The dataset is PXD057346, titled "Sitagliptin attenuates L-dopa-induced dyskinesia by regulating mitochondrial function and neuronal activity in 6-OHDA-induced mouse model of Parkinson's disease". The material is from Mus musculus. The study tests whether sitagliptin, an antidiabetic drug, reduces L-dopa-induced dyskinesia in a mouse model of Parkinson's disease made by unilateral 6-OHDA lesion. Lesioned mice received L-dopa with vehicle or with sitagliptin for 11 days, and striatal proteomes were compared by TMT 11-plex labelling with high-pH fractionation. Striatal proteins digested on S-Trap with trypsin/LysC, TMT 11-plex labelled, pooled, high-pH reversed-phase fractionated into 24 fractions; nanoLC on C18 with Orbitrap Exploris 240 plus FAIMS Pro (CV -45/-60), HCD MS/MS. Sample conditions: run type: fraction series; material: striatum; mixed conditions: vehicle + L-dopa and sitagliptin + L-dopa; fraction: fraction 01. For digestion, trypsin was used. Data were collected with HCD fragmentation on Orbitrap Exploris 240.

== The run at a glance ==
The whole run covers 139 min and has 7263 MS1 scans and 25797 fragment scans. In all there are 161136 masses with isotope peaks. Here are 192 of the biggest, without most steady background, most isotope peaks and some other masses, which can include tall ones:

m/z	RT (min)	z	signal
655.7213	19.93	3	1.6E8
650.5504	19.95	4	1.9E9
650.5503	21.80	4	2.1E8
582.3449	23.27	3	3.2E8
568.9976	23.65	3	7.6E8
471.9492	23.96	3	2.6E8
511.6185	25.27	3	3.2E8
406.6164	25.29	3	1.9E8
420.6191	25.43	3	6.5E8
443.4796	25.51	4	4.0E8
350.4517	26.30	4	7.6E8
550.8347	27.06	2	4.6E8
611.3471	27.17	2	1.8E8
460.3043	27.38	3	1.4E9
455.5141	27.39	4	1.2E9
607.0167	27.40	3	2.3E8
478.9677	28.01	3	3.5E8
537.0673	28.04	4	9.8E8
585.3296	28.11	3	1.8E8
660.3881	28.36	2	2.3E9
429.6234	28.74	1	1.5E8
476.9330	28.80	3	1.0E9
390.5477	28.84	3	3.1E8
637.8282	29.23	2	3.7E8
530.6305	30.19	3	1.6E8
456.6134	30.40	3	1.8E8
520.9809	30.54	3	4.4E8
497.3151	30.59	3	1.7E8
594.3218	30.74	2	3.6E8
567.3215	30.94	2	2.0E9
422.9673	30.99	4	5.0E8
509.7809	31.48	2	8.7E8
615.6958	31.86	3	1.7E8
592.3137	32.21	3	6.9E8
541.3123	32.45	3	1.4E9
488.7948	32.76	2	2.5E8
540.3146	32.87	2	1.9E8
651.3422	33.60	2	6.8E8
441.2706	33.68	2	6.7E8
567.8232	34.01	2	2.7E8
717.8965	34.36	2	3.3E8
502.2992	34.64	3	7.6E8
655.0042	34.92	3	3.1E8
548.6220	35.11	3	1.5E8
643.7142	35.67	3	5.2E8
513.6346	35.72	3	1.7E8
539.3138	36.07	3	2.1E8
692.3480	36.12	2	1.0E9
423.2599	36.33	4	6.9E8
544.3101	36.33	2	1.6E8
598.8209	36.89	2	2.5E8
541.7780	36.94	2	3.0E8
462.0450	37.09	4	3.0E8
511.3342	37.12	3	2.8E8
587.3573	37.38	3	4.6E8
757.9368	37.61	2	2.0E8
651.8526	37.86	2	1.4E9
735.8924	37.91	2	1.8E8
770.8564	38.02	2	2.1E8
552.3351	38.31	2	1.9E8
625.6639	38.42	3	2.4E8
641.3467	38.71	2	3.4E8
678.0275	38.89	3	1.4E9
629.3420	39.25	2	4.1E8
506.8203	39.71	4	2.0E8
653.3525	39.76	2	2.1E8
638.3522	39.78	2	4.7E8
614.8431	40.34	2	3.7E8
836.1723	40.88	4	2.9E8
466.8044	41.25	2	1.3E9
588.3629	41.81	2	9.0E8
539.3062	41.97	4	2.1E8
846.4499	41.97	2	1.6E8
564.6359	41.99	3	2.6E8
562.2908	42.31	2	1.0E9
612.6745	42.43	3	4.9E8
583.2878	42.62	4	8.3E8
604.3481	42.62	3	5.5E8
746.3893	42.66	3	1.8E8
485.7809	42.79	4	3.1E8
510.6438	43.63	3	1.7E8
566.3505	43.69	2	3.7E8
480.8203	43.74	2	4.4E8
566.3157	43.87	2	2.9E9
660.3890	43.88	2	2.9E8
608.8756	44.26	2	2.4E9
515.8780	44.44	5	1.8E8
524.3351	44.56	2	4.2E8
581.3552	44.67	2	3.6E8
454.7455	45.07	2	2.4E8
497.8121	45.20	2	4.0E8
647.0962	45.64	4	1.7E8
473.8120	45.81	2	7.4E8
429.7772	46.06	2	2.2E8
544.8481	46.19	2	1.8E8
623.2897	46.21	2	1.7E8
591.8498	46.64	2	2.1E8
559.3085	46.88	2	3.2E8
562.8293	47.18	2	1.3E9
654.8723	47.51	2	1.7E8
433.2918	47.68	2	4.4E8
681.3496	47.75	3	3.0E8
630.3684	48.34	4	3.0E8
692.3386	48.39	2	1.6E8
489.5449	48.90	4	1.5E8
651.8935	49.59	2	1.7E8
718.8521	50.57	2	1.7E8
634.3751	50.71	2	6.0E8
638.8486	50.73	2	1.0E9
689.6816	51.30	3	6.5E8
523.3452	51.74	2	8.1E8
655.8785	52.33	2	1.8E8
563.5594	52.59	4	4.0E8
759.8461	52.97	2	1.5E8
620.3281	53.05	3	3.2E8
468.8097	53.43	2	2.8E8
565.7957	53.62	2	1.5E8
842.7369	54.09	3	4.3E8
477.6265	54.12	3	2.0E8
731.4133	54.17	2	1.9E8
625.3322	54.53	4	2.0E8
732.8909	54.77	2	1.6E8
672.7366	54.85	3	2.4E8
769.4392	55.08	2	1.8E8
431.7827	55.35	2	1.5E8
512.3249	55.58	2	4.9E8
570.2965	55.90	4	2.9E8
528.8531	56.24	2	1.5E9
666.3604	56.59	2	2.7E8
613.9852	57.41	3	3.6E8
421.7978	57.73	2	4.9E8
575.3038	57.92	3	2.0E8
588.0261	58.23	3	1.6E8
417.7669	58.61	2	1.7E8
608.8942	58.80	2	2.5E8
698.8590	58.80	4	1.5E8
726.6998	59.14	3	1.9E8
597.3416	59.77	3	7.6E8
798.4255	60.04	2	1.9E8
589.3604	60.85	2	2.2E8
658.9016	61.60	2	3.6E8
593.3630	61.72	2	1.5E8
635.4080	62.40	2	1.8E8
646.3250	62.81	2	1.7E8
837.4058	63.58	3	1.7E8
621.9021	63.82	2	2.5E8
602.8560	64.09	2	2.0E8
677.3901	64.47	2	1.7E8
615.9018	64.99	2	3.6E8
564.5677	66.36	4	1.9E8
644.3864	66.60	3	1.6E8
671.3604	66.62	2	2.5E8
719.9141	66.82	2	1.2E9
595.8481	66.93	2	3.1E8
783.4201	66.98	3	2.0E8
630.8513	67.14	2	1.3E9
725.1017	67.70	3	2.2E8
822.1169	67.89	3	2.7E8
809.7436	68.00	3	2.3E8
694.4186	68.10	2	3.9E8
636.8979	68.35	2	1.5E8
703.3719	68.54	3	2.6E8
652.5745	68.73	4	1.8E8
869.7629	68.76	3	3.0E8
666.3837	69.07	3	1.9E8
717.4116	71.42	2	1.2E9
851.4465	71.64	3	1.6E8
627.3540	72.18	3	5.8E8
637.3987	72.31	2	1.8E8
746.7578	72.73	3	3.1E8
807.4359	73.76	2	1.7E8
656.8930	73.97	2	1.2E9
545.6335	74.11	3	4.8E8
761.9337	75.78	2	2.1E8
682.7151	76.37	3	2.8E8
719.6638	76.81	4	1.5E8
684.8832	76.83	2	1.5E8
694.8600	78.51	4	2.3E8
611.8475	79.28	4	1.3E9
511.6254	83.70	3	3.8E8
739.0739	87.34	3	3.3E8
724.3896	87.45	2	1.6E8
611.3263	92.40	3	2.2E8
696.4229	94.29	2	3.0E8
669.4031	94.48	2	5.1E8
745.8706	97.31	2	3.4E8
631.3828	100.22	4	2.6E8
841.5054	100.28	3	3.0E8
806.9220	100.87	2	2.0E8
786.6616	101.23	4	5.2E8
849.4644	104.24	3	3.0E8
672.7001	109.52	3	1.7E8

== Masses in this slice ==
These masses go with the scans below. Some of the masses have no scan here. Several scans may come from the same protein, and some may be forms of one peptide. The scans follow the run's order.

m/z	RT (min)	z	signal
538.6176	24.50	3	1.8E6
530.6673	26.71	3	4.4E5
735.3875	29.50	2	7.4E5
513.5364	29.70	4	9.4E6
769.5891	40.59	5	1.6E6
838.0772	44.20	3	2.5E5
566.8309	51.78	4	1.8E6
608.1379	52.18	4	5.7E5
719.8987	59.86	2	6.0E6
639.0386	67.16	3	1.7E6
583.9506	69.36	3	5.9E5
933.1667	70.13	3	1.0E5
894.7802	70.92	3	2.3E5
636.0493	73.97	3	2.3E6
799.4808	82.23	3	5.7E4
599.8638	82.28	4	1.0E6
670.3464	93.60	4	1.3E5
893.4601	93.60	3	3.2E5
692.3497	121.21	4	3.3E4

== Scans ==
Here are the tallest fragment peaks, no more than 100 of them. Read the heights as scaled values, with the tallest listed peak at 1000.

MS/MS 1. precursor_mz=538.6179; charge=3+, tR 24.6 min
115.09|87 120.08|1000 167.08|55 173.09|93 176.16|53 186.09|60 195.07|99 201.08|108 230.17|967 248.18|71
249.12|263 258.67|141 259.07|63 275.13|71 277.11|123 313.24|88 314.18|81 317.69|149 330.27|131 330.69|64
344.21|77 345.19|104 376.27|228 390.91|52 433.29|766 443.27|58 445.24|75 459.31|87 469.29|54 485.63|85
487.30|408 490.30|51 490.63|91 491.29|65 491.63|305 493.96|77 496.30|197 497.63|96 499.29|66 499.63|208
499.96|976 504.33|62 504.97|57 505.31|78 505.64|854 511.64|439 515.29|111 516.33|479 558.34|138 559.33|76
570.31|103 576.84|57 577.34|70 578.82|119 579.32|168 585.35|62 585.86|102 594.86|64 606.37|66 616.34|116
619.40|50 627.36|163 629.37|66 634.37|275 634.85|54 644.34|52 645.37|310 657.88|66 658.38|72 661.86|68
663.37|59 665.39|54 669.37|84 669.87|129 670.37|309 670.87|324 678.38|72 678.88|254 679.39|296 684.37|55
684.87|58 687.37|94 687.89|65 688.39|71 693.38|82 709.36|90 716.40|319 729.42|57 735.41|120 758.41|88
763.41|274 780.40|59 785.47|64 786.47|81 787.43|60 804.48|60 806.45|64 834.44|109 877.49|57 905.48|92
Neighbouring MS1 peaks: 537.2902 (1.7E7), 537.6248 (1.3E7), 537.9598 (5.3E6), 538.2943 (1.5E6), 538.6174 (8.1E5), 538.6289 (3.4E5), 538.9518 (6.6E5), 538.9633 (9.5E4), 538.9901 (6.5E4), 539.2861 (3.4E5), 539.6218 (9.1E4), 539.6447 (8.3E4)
Putative peptide: FEK(tmt)EAAEM(ox)GK(tmt) (near certain, 99%)
Explained peaks: 376.27 y1 | 433.29 y2 | 709.36 y4 | 780.40 y5 | 669.37 y8^2+ | 277.11 b2 | 634.37 b3 | 317.69 b3^2+ | 763.41 b4 | 834.44 b5 | 905.48 b6 | 516.33 y3-64 | 645.37 y4-64 | 716.40 y5-64 | 249.12 a2 | 606.37 a3 | 735.41 a4 | 806.45 a5 | 877.49 a6 | 558.34 internal K(tmt)EA | 616.34 internal EK(tmt)E | 629.37 internal K(tmt)EAA | 120.08 F immonium | 230.17 whole tag | 669.87 y8^2+ M+1

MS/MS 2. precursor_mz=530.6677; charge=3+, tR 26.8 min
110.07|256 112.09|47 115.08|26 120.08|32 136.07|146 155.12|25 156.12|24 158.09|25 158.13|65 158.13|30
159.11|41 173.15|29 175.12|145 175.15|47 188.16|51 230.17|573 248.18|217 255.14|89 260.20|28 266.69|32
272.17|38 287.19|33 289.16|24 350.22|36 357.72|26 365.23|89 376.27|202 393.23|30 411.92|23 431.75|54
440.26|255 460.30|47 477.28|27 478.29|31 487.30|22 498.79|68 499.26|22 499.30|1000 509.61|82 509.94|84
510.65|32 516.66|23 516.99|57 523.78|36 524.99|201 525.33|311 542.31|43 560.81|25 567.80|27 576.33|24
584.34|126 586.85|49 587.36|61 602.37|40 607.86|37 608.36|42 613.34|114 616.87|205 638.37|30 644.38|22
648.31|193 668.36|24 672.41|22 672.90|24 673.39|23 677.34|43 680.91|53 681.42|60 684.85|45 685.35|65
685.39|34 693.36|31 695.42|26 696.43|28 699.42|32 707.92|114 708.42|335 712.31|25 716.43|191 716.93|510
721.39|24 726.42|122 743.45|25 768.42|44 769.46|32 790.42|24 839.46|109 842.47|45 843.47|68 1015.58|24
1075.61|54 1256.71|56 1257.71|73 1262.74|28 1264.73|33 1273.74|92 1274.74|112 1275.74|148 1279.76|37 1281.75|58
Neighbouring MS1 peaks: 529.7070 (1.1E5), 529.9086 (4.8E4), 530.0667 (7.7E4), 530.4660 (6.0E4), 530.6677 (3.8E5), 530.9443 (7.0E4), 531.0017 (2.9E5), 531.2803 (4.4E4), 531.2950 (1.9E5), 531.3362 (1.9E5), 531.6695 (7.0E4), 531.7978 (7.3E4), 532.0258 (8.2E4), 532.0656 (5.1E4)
Putative peptide: no confident match

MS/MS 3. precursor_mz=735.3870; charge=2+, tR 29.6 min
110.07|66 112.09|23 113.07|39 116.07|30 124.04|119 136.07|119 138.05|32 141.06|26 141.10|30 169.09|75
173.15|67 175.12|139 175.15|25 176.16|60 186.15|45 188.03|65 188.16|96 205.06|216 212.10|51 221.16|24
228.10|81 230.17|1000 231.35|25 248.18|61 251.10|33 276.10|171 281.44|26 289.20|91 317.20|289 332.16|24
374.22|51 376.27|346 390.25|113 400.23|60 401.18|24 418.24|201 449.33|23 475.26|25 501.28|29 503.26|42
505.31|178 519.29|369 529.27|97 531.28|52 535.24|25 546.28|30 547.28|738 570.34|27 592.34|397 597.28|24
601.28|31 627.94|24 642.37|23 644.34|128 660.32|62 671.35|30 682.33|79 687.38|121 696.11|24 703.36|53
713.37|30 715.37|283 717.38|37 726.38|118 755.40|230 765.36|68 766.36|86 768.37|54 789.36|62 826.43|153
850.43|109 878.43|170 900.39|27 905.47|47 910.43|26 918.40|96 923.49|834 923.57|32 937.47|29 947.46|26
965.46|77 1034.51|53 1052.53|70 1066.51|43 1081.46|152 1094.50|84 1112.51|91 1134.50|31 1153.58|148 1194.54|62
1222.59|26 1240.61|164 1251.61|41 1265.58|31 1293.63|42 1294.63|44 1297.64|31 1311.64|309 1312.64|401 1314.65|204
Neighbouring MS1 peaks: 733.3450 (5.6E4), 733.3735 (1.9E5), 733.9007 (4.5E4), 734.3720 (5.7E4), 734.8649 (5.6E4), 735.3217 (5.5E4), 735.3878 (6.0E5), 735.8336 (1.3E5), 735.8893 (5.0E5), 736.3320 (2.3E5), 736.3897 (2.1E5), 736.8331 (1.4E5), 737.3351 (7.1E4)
Putative peptide: (tmt)-STEPAYSEK(tmt) (near certain, 99%)
Explained peaks: 376.27 y1 | 505.31 y2 | 592.34 y3 | 755.40 y4 | 826.43 y5 | 923.49 y6 | 1052.53 y7 | 1153.58 y8 | 317.20 b1 | 418.24 b2 | 547.28 b3 | 644.34 b4 | 715.37 b5 | 878.43 b6 | 965.46 b7 | 1094.50 b8 | 905.47 y6-18 | 1034.51 y7-18 | 400.23 b2-18 | 529.27 b3-18 | 947.46 b7-18 | 289.20 a1 | 390.25 a2 | 519.29 a3 | 687.38 a5 | 850.43 a6 | 937.47 a7 | 1066.51 a8 | 726.38 p-18^2+ | 141.10 internal PA-28 | 169.09 internal PA | 251.10 internal YS | 332.16 internal PAY | 136.07 Y immonium | 230.17 whole tag

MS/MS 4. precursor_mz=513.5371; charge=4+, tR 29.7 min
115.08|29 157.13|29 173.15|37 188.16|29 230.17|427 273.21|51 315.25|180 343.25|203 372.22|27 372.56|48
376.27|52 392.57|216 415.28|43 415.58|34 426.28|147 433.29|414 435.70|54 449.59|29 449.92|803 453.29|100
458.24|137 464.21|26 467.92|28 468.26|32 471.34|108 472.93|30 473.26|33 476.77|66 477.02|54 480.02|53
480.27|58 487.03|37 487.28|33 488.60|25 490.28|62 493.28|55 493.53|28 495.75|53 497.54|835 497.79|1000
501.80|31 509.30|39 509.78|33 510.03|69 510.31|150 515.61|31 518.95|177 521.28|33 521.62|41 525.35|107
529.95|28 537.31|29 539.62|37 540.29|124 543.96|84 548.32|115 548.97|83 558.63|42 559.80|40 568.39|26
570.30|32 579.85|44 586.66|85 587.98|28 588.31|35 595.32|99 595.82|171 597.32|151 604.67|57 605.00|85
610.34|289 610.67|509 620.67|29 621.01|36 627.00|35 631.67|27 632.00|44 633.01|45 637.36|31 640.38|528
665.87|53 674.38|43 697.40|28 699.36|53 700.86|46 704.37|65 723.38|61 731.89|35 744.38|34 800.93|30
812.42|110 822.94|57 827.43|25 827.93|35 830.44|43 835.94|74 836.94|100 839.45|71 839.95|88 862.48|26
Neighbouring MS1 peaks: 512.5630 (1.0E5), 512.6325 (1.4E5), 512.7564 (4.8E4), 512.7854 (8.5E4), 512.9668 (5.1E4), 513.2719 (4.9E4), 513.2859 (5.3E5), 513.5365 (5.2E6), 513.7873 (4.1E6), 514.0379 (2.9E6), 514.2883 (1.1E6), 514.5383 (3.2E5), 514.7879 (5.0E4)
Putative peptide: (tmt)-LM(ox)VDGDRNK(tmt)DGK(tmt) (near certain, 99%)
Explained peaks: 376.27 y1 | 433.29 y2 | 548.32 y3 | 453.29 y4^2+ | 510.31 y5^2+ | 392.57 y6^3+ | 674.38 y8^2+ | 449.92 y8^3+ | 731.89 y9^2+ | 521.28 y10^3+ | 570.30 y11^3+ | 343.25 b1 | 490.28 b2 | 704.37 b4 | 415.28 y2-18 | 501.80 y5-17^2+ | 579.85 y6-17^2+ | 637.36 y7-17^2+ | 665.87 y8-17^2+ | 723.38 y9-17^2+ | 426.28 b2-64 | 525.35 b3-64 | 640.38 b4-64 | 697.40 b5-64 | 812.42 b6-64 | 315.25 a1 | 497.54 p-64^4+ | 230.17 whole tag | 497.79 p-64^4+ M+1 | 521.62 y10^3+ M+1

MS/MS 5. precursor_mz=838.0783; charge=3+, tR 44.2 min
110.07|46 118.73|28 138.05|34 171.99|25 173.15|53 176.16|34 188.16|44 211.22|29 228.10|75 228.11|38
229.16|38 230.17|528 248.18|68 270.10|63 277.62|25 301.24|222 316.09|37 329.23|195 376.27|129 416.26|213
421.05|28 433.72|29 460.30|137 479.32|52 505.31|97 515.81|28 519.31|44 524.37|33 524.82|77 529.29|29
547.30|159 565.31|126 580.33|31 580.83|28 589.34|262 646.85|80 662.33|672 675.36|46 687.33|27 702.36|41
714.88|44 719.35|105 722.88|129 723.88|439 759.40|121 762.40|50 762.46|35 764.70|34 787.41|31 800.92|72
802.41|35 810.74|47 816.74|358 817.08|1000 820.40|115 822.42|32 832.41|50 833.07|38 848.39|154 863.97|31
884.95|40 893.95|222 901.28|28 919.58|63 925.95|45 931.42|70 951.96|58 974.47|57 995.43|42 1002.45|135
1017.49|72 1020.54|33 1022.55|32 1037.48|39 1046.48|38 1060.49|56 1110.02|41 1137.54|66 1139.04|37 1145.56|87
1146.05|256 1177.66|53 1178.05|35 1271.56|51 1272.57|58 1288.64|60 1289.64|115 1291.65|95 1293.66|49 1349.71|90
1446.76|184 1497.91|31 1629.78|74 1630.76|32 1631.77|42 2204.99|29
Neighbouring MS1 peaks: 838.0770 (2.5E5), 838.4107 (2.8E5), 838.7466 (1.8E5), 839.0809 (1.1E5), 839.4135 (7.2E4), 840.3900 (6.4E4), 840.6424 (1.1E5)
Putative peptide: (tmt)-VSMN(deam)GEM(ox)APGDEEGK(tmt)EK(tmt) (near certain, 99%)
Explained peaks: 376.27 y1 | 505.31 y2 | 919.58 y4 | 460.30 y4^2+ | 524.82 y5^2+ | 1177.66 y6 | 589.34 y6^2+ | 646.85 y7^2+ | 1349.71 y8 | 675.36 y8^2+ | 1446.76 y9 | 723.88 y9^2+ | 759.40 y10^2+ | 925.95 y13^2+ | 329.23 b1 | 416.26 b2 | 547.30 b3 | 662.33 b4 | 719.35 b5 | 848.39 b6 | 995.43 b7 | 515.81 y5-18^2+ | 580.33 y6-18^2+ | 580.83 y6-17^2+ | 714.88 y9-18^2+ | 893.95 y13-64^2+ | 529.29 b3-18 | 931.42 b7-64 | 1002.45 b8-64 | 1271.56 b11-64 | 301.24 a1 | 519.31 a3 | 820.40 a6 | 816.74 p-64^3+ | 270.10 internal PGD | 230.17 whole tag | 817.08 p-64^3+ M+1 | 1272.57 b11-64 M+1

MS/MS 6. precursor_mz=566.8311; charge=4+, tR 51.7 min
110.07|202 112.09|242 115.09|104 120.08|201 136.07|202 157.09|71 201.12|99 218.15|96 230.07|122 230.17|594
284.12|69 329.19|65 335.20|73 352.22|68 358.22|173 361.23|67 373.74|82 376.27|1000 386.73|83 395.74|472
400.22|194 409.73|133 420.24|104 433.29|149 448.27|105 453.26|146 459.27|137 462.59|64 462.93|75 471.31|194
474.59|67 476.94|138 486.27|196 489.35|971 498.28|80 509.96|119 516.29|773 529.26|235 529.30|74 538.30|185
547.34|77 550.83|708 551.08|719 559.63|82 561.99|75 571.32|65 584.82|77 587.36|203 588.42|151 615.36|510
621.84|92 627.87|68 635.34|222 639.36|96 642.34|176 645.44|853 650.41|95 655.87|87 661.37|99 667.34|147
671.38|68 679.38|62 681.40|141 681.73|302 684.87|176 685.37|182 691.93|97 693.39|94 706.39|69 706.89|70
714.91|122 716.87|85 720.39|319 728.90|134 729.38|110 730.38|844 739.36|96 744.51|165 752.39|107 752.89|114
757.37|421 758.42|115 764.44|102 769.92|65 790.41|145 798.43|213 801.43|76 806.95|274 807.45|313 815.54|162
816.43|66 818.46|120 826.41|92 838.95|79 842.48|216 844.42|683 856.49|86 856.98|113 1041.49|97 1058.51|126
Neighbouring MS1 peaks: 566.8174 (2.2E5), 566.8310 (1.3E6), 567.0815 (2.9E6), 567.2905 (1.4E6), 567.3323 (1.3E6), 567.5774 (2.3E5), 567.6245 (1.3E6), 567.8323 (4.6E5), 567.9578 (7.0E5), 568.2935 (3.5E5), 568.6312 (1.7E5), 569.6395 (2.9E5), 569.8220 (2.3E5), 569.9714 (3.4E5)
Putative peptide: (tmt)-FAVRDM(ox)RQTVAVGVIK(tmt) (near certain, 99%)
Explained peaks: 376.27 y1 | 489.35 y2 | 588.42 y3 | 645.44 y4 | 744.51 y5 | 815.54 y6 | 650.41 y10^2+ | 448.27 b2 | 547.34 b3 | 352.22 b4^2+ | 818.46 b5 | 409.73 b5^2+ | 838.95 b13^2+ | 559.63 b13^3+ | 801.43 b5-17 | 667.34 b9-17^2+ | 716.87 b10-17^2+ | 752.39 b11-17^2+ | 550.83 p-64^4+ | 112.09 R-17 immonium | 120.08 F immonium | 230.17 whole tag | 551.08 p-64^4+ M+1 | 752.89 b11-17^2+ M+1

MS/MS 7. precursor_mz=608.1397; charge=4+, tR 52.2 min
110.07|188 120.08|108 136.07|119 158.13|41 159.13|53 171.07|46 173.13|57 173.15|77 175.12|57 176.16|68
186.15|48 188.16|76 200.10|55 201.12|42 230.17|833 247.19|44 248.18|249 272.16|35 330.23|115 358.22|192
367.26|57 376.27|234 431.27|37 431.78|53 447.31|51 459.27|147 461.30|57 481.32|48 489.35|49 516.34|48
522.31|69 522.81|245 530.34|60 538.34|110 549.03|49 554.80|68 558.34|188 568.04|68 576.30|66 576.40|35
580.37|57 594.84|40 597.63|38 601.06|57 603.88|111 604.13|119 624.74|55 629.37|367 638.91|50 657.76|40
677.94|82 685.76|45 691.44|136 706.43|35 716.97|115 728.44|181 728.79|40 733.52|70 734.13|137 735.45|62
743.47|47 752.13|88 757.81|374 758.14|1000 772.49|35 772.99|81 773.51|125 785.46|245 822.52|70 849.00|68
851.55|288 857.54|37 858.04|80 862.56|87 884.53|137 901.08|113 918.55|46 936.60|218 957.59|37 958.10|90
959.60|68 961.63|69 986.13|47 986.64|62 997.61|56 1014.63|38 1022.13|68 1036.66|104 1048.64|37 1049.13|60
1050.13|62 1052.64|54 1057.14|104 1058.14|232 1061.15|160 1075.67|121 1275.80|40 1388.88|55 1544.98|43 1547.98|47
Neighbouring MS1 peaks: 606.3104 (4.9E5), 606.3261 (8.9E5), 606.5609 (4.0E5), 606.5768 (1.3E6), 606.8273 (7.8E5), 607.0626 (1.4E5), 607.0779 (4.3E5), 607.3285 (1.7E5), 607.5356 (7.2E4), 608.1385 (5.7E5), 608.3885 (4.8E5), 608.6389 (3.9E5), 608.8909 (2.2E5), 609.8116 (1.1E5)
Putative peptide: (tmt)-QTVAVGVIK(tmt)NVEK(tmt)K(tmt) (near certain, 99%)
Explained peaks: 376.27 y1 | 733.52 y2 | 367.26 y2^2+ | 862.56 y3 | 431.78 y3^2+ | 961.63 y4 | 481.32 y4^2+ | 1075.67 y5 | 538.34 y5^2+ | 716.97 y6^2+ | 773.51 y7^2+ | 549.03 y8^3+ | 851.55 y9^2+ | 568.04 y9^3+ | 901.08 y10^2+ | 601.06 y10^3+ | 936.60 y11^2+ | 624.74 y11^3+ | 986.13 y12^2+ | 657.76 y12^3+ | 1036.66 y13^2+ | 691.44 y13^3+ | 358.22 b1 | 459.27 b2 | 558.34 b3 | 629.37 b4 | 728.44 b5 | 785.46 b6 | 884.53 b7 | 997.61 b8 | 677.94 b9^2+ | 849.00 b12^2+ | 330.23 a1 | 431.27 a2 | 530.34 a3 | 603.88 p-17^4+ | 272.16 internal TVA | 230.17 whole tag | 604.13 p-17^4+ M+1 | 986.64 y12^2+ M+1

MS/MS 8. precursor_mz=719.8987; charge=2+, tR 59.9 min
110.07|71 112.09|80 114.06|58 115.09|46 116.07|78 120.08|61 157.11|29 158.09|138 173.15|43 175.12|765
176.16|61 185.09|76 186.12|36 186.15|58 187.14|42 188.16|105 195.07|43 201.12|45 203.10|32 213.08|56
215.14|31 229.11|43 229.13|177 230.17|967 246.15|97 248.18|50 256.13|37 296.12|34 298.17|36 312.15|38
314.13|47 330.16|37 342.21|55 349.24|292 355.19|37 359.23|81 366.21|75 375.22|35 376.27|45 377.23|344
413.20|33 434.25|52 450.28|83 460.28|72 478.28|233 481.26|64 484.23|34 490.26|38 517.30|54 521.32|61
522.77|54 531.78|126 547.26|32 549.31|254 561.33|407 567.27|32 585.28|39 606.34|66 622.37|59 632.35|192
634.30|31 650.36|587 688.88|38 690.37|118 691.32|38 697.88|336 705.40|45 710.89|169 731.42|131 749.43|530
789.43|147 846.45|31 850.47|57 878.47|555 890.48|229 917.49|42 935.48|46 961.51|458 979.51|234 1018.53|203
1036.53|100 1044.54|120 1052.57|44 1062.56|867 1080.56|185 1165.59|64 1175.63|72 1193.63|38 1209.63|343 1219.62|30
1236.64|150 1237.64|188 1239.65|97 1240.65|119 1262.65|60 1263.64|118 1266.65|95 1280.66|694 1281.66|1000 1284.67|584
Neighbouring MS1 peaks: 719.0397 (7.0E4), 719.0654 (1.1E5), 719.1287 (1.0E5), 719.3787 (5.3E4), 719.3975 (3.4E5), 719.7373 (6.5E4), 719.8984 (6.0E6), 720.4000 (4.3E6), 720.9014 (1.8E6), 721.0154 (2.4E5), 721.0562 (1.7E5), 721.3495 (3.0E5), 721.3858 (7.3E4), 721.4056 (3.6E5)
Putative peptide: (tmt)-FTATVETTIAR (near certain, 99%)
Explained peaks: 175.12 y1 | 246.15 y2 | 359.23 y3 | 460.28 y4 | 561.33 y5 | 690.37 y6 | 789.43 y7 | 890.48 y8 | 377.23 b1 | 478.28 b2 | 549.31 b3 | 650.36 b4 | 749.43 b5 | 878.47 b6 | 979.51 b7 | 1080.56 b8 | 1193.63 b9 | 157.11 y1-18 | 158.09 y1-17 | 229.13 y2-17 | 342.21 y3-17 | 1044.54 y10-18 | 522.77 y10-18^2+ | 632.35 b4-18 | 731.42 b5-18 | 961.51 b7-18 | 1062.56 b8-18 | 1175.63 b9-18 | 349.24 a1 | 450.28 a2 | 521.32 a3 | 622.37 a4 | 850.47 a6 | 1052.57 a8 | 710.89 p-18^2+ | 185.09 internal TT-18 | 187.14 internal TI-28 | 201.12 internal TV | 203.10 internal TT | 215.14 internal TI | 229.11 internal VE | 312.15 internal TVE-18 | 330.16 internal TVE | 112.09 R-17 immonium | 120.08 F immonium | 230.17 whole tag

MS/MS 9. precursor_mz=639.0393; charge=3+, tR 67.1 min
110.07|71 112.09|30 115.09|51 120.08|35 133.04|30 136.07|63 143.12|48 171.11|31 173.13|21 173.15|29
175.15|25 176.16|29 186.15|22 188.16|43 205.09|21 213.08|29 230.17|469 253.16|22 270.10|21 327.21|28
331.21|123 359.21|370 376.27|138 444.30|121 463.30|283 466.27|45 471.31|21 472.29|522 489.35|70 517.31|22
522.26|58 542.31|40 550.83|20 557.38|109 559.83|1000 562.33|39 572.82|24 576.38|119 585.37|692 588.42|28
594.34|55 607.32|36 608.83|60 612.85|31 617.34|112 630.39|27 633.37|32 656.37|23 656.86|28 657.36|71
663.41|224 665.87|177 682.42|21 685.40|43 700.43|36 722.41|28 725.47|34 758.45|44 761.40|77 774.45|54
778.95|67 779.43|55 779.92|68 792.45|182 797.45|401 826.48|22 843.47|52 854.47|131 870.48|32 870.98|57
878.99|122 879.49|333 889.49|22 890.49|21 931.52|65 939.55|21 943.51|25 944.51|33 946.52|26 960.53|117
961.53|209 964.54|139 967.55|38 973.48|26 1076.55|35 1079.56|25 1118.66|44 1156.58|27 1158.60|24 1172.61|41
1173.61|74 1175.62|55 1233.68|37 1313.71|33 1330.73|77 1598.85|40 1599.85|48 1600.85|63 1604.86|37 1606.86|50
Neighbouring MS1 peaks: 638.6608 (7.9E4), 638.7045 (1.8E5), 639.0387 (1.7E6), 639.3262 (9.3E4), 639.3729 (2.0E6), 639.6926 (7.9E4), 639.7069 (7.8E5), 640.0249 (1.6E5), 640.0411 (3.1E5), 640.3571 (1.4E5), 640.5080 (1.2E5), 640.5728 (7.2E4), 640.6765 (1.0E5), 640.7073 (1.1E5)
Putative peptide: (tmt)-ELLPN(deam)GLRESISK(tmt) (near certain, 99%)
Explained peaks: 376.27 y1 | 463.30 y2 | 576.38 y3 | 663.41 y4 | 792.45 y5 | 1118.66 y8 | 559.83 y8^2+ | 1233.68 y9 | 617.34 y9^2+ | 1330.73 y10 | 665.87 y10^2+ | 722.41 y11^2+ | 778.95 y12^2+ | 359.21 b1 | 472.29 b2 | 585.37 b3 | 682.42 b4 | 797.45 b5 | 854.47 b6 | 967.55 b7 | 562.33 b8^2+ | 774.45 y5-18 | 931.52 y6-17 | 466.27 y6-17^2+ | 550.83 y8-18^2+ | 608.83 y9-17^2+ | 1313.71 y10-17 | 656.86 y10-18^2+ | 657.36 y10-17^2+ | 331.21 a1 | 444.30 a2 | 557.38 a3 | 826.48 a6 | 939.55 a7 | 633.37 p-17^3+ | 143.12 internal GL-28 | 171.11 internal GL | 213.08 internal PN(deam) | 270.10 internal PN(deam)G | 327.21 internal GLR | 112.09 R-17 immonium | 230.17 whole tag

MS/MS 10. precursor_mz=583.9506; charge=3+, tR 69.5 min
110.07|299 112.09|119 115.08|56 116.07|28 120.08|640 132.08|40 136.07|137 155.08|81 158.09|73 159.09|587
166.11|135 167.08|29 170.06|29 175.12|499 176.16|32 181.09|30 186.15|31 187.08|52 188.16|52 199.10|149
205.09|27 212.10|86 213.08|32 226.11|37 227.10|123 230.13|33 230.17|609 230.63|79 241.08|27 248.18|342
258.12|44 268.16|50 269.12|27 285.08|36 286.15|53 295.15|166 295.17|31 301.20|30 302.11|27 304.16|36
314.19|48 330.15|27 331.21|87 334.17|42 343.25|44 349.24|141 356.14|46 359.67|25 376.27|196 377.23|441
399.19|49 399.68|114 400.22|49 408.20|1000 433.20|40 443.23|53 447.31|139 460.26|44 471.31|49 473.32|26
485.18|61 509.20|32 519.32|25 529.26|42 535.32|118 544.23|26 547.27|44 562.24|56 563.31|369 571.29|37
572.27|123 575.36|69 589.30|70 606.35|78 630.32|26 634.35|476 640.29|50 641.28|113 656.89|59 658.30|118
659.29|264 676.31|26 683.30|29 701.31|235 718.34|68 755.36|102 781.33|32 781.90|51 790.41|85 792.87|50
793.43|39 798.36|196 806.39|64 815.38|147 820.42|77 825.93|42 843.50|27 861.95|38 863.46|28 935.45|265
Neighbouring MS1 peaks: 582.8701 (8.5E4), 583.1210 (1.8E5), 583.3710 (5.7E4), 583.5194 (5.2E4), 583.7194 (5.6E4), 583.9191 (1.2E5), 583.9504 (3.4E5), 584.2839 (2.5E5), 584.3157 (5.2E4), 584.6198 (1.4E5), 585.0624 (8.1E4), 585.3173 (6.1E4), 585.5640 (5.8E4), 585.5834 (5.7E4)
Putative peptide: (tmt)-FWAWDPEEERR (near certain, 99%)
Explained peaks: 175.12 y1 | 331.21 y2 | 166.11 y2^2+ | 460.26 y3 | 230.63 y3^2+ | 589.30 y4 | 295.15 y4^2+ | 718.34 y5 | 359.67 y5^2+ | 815.38 y6 | 408.20 y6^2+ | 377.23 b1 | 563.31 b2 | 634.35 b3 | 820.42 b4 | 935.45 b5 | 158.09 y1-17 | 314.19 y2-17 | 443.23 y3-17 | 571.29 y4-18 | 572.27 y4-17 | 286.15 y4-18^2+ | 701.31 y5-17 | 798.36 y6-17 | 399.19 y6-18^2+ | 399.68 y6-17^2+ | 349.24 a1 | 535.32 a2 | 606.35 a3 | 199.10 internal PE-28 | 213.08 internal DP | 227.10 internal PE | 230.13 internal WA-28 | 258.12 internal WA | 302.11 internal WD | 356.14 internal PEE | 485.18 internal PEEE | 544.23 internal EEER | 641.28 internal PEEER | 112.09 R-17 immonium | 120.08 F immonium | 159.09 W immonium | 230.17 whole tag

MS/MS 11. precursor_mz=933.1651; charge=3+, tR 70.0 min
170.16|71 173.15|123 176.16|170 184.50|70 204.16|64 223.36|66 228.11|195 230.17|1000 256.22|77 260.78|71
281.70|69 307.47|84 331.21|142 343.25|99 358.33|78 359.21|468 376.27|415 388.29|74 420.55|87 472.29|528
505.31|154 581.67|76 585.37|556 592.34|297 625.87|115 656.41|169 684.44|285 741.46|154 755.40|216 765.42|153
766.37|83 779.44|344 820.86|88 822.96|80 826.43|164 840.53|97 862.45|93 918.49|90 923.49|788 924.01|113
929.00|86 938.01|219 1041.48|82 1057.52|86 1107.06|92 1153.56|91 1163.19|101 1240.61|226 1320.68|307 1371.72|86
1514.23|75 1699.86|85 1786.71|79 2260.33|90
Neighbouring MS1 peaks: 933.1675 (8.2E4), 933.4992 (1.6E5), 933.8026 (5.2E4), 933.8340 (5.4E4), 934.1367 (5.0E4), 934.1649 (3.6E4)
Against scan 3, the neutral mass is about 1327.71 Da heavier. The peaks in common include scan 3's y1, y2, y3, y4, y5, y6 and y8.
Putative peptide: (tmt)-Q(deam)LIVGVNK(tmt)MDSTEPAYSEK(tmt) (near certain, 99%)
Explained peaks: 376.27 y1 | 505.31 y2 | 592.34 y3 | 755.40 y4 | 826.43 y5 | 923.49 y6 | 1153.56 y8 | 1240.61 y9 | 1057.52 y15^2+ | 1107.06 y16^2+ | 359.21 b1 | 472.29 b2 | 585.37 b3 | 684.44 b4 | 741.46 b5 | 840.53 b6 | 656.41 b8^2+ | 779.44 b10^2+ | 822.96 b11^2+ | 938.01 b13^2+ | 929.00 b13-18^2+ | 331.21 a1 | 230.17 whole tag

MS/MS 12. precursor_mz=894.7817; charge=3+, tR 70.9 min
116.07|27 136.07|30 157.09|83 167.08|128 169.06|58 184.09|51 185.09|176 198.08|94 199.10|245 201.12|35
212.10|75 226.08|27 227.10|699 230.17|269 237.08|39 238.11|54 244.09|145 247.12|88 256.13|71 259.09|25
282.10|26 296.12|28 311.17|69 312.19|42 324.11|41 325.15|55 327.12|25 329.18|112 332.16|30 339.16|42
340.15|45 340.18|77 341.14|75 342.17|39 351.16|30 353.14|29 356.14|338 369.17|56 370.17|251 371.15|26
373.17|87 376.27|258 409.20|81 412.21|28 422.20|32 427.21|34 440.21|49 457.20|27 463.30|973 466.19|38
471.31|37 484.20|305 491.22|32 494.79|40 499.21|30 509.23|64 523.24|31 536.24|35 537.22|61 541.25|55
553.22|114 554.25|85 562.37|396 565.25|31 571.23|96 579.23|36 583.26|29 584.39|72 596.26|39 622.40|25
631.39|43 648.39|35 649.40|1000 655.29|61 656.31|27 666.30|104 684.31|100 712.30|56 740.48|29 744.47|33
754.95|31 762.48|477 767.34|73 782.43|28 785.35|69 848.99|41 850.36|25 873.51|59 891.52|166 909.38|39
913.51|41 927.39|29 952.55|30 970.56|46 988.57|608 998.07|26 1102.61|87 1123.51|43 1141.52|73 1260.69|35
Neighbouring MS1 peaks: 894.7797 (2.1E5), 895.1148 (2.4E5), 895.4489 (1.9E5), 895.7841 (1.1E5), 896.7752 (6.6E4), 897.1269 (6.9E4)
Putative peptide: EGGLPEEQSLTPSPSANPEISVSK(tmt) (near certain, 99%)
Explained peaks: 376.27 y1 | 463.30 y2 | 562.37 y3 | 649.40 y4 | 762.48 y5 | 891.52 y6 | 988.57 y7 | 494.79 y7^2+ | 1102.61 y8 | 1260.69 y10 | 244.09 b3 | 583.26 b6 | 712.30 b7 | 927.39 b9 | 1141.52 b11 | 631.39 y4-18 | 744.47 y5-18 | 873.51 y6-18 | 970.56 y7-18 | 169.06 b2-18 | 226.08 b3-18 | 339.16 b4-18 | 565.25 b6-18 | 909.38 b9-18 | 1123.51 b11-18 | 684.31 a7 | 157.09 internal PS-28 | 167.08 internal PS-18 | 185.09 internal PS | 199.10 internal TP | 201.12 internal SL | 212.10 internal NP | 227.10 internal PE | 238.11 internal PSA-18 | 256.13 internal PSA | 259.09 internal EE | 311.17 internal QSL-18 | 312.19 internal LTP | 329.18 internal QSL | 340.18 internal LPE | 341.14 internal NPE | 356.14 internal PEE | 369.17 internal PSPS | 370.17 internal PSAN | 427.21 internal PEIS | 440.21 internal PSPSA | 484.20 internal PEEQ | 554.25 internal PSPSAN | 571.23 internal PEEQS | 596.26 internal PSANPE | 230.17 whole tag

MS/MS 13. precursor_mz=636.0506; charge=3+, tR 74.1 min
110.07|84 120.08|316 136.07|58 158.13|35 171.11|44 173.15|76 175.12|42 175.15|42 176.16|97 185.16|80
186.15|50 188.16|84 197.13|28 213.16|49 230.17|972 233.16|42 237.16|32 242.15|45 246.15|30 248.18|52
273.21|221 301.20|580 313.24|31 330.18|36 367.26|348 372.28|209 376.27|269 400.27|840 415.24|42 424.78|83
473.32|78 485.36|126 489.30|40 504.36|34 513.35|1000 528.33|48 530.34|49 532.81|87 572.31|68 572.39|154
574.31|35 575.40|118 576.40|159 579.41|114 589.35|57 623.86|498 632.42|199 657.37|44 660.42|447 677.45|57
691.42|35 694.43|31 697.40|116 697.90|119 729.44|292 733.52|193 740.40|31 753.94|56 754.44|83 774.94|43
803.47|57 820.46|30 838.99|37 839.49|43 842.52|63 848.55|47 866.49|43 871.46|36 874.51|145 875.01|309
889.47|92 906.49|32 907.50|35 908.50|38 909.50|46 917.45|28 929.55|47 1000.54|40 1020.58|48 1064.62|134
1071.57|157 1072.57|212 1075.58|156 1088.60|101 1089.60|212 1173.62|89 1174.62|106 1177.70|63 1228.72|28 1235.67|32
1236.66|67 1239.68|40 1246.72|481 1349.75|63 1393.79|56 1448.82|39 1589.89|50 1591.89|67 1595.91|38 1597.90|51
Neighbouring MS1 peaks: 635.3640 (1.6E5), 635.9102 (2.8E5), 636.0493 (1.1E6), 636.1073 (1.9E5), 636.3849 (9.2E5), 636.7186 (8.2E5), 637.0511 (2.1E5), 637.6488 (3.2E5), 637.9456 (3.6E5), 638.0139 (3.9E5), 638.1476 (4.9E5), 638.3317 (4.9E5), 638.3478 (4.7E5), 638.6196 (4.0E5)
Putative peptide: (tmt)-ETRIISEDK(tmt)K(tmt) (very likely, 90%)
Explained peaks: 376.27 y1 | 733.52 y2 | 367.26 y2^2+ | 848.55 y3 | 424.78 y3^2+ | 489.30 y4^2+ | 1064.62 y5 | 532.81 y5^2+ | 1177.70 y6 | 589.35 y6^2+ | 729.44 b4 | 842.52 b5 | 929.55 b6 | 1173.62 b8 | 230.17 whole tag | 1174.62 b8 M+1

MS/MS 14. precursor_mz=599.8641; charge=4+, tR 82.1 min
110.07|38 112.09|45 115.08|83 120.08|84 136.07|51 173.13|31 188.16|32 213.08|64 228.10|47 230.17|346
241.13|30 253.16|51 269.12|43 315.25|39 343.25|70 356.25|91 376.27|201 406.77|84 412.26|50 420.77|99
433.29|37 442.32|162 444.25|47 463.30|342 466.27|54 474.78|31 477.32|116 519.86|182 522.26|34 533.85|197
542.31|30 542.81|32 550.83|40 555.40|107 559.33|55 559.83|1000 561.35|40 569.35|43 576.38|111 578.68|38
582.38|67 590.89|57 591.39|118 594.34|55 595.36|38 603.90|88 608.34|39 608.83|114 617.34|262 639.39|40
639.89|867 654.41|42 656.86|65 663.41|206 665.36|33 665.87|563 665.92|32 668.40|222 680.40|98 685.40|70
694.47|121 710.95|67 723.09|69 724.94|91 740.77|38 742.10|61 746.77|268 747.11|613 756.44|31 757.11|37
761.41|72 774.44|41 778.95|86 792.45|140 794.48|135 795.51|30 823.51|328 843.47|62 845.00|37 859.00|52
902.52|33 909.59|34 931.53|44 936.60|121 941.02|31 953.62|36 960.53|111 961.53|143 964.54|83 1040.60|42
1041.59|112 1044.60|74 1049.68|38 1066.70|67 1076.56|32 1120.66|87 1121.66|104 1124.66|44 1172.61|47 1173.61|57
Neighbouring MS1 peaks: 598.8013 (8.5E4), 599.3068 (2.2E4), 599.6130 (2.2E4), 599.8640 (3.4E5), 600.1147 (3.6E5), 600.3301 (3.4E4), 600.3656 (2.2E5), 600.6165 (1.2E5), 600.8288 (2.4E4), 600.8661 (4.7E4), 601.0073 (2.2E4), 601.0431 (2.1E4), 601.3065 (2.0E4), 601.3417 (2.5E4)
Compared with scan 9, this peptide measures about 481.33 Da heavier. Recurring here: that scan's y2, y3, y4, y5, y8^2+, y9^2+, y10^2+ and y12^2+. Moved by the same mass: scan 9's b2 to 953.62 (b6 here), b3 to 1066.70 (b7 here).
Putative peptide: (tmt)-IVIRELLPN(deam)GLRESISK(tmt) (near certain, 99%)
Explained peaks: 376.27 y1 | 463.30 y2 | 576.38 y3 | 663.41 y4 | 792.45 y5 | 474.78 y6^2+ | 559.83 y8^2+ | 617.34 y9^2+ | 665.87 y10^2+ | 444.25 y10^3+ | 778.95 y12^2+ | 843.47 y13^2+ | 685.40 y16^3+ | 343.25 b1 | 442.32 b2 | 555.40 b3 | 356.25 b4^2+ | 420.77 b5^2+ | 953.62 b6 | 477.32 b6^2+ | 1066.70 b7 | 533.85 b7^2+ | 582.38 b8^2+ | 639.89 b9^2+ | 668.40 b10^2+ | 724.94 b11^2+ | 578.68 b13^3+ | 774.44 y5-18 | 931.53 y6-17 | 466.27 y6-17^2+ | 1044.60 y7-17 | 550.83 y8-18^2+ | 608.34 y9-18^2+ | 608.83 y9-17^2+ | 656.86 y10-18^2+ | 694.47 b4-17 | 823.51 b5-17 | 412.26 b5-17^2+ | 936.60 b6-17 | 1049.68 b7-17 | 794.48 b12-17^2+ | 859.00 b13-17^2+ | 902.52 b14-17^2+ | 315.25 a1 | 595.36 p-18^4+ | 213.08 internal PN(deam) | 112.09 R-17 immonium | 230.17 whole tag

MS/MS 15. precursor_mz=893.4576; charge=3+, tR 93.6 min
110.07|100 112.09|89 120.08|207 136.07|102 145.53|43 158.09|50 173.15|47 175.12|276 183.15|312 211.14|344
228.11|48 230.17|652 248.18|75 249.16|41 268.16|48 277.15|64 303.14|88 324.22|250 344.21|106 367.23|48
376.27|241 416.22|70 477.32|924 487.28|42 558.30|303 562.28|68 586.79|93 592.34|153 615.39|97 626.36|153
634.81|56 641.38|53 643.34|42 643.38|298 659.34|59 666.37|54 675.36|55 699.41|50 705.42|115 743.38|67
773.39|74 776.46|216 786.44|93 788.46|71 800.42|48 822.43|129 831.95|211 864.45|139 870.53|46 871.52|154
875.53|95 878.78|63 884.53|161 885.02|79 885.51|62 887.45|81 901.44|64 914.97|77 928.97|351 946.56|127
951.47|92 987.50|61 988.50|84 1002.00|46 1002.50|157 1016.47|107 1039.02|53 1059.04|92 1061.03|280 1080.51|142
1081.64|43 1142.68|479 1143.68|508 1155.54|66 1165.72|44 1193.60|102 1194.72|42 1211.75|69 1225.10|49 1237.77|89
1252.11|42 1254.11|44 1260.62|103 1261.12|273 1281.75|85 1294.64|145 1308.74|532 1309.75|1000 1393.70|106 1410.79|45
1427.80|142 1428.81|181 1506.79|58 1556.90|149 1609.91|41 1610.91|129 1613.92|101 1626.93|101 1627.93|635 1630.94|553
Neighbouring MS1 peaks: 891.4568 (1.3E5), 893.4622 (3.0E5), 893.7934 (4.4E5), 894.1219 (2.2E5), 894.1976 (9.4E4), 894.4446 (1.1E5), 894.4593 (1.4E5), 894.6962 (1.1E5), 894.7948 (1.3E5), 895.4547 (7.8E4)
Putative peptide: (tmt)-NVDTNQDRLVTLEEFLASTQR (near certain, 99%)
Explained peaks: 175.12 y1 | 562.28 y5 | 675.36 y6 | 822.43 y7 | 951.47 y8 | 1080.51 y9 | 1193.60 y10 | 1294.64 y11 | 1393.70 y12 | 1506.79 y13 | 831.95 y14^2+ | 1061.03 y18^2+ | 344.21 b1 | 558.30 b3 | 659.34 b4 | 773.39 b5 | 901.44 b6 | 1016.47 b7 | 586.79 b8^2+ | 743.38 b11^2+ | 864.45 b13^2+ | 928.97 b14^2+ | 1002.50 b15^2+ | 1059.04 b16^2+ | 158.09 y1-17 | 1002.00 y17-17^2+ | 1155.54 b8-17 | 634.81 b9-17^2+ | 887.45 p-18^3+ | 112.09 R-17 immonium | 120.08 F immonium | 230.17 whole tag

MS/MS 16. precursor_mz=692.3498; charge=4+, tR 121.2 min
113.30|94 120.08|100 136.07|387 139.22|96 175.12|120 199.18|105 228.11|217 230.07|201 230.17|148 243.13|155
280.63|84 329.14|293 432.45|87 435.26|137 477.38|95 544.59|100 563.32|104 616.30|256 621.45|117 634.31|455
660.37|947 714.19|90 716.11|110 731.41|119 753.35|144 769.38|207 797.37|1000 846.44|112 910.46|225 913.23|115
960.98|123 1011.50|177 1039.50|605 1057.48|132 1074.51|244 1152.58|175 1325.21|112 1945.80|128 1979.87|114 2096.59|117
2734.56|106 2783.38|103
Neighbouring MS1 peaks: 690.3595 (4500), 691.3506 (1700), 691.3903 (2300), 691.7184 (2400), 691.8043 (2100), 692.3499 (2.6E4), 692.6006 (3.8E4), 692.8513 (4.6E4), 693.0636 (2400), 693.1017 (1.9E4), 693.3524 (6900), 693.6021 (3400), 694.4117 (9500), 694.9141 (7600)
Putative peptide: (tmt)-SDTTYLEILVNDVNDNAPQFLR (very likely, 90%)
Explained peaks: 175.12 y1 | 435.26 y3 | 563.32 y4 | 660.37 y5 | 731.41 y6 | 1074.51 y9 | 634.31 b4 | 797.37 b5 | 910.46 b6 | 1039.50 b7 | 1152.58 b8 | 1057.48 y9-17 | 616.30 b4-18 | 769.38 a5 | 1011.50 a7 | 230.07 internal ND | 243.13 internal LE | 329.14 internal VND | 120.08 F immonium | 136.07 Y immonium | 230.17 whole tag

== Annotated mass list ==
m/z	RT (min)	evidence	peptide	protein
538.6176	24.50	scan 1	FEK(tmt)EAAEM(ox)GK(tmt)	Eef1a2 (or a close relative)
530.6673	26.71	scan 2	not assigned	-
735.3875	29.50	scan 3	(tmt)-STEPAYSEK(tmt)	Eef1a2
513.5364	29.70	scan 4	(tmt)-LM(ox)VDGDRNK(tmt)DGK(tmt)	Pls3
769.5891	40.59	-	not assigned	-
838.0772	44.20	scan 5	(tmt)-VSMN(deam)GEM(ox)APGDEEGK(tmt)EK(tmt)	Limch1
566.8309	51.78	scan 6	(tmt)-FAVRDM(ox)RQTVAVGVIK(tmt)	Eef1a2 (or a close relative)
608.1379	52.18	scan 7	(tmt)-QTVAVGVIK(tmt)NVEK(tmt)K(tmt)	Eef1a2
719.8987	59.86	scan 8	(tmt)-FTATVETTIAR	Limch1
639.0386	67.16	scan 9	(tmt)-ELLPN(deam)GLRESISK(tmt)	Ipo9
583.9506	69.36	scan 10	(tmt)-FWAWDPEEERR	Limch1
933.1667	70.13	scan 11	(tmt)-Q(deam)LIVGVNK(tmt)MDSTEPAYSEK(tmt)	Eef1a2
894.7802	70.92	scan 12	EGGLPEEQSLTPSPSANPEISVSK(tmt)	Limch1
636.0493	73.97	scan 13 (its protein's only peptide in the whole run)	(tmt)-ETRIISEDK(tmt)K(tmt)	Polr1has (rests on one peptide)
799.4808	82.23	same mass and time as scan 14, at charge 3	(tmt)-IVIRELLPN(deam)GLRESISK(tmt)	Ipo9
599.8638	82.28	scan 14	(tmt)-IVIRELLPN(deam)GLRESISK(tmt)	Ipo9
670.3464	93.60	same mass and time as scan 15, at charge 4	(tmt)-NVDTNQDRLVTLEEFLASTQR	Nucb1
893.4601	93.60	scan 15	(tmt)-NVDTNQDRLVTLEEFLASTQR	Nucb1
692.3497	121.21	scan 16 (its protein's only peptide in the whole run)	(tmt)-SDTTYLEILVNDVNDNAPQFLR	Celsr2 (rests on one peptide)

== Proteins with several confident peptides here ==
- Scans 1, 3, 6, 7 and 11: 5 peptides of Elongation factor 1-alpha 2 (Eef1a2, P62631). These scans cover residues 42-51, 147-165 and 424-444 of its 463 residues. 2 of the peptides could also come from a close relative.
- Scans 5, 8, 10 and 12: 4 peptides of LIM and calponin homology domains-containing protein 1 (Limch1, Q3UH68). These scans cover residues 499-509, 560-576, 765-775 and 889-912 of its 1057 residues.
- Scans 9 and 14: 2 peptides of Importin-9 (Ipo9, Q91YE6). These scans cover residues 107-123 of its 1041 residues.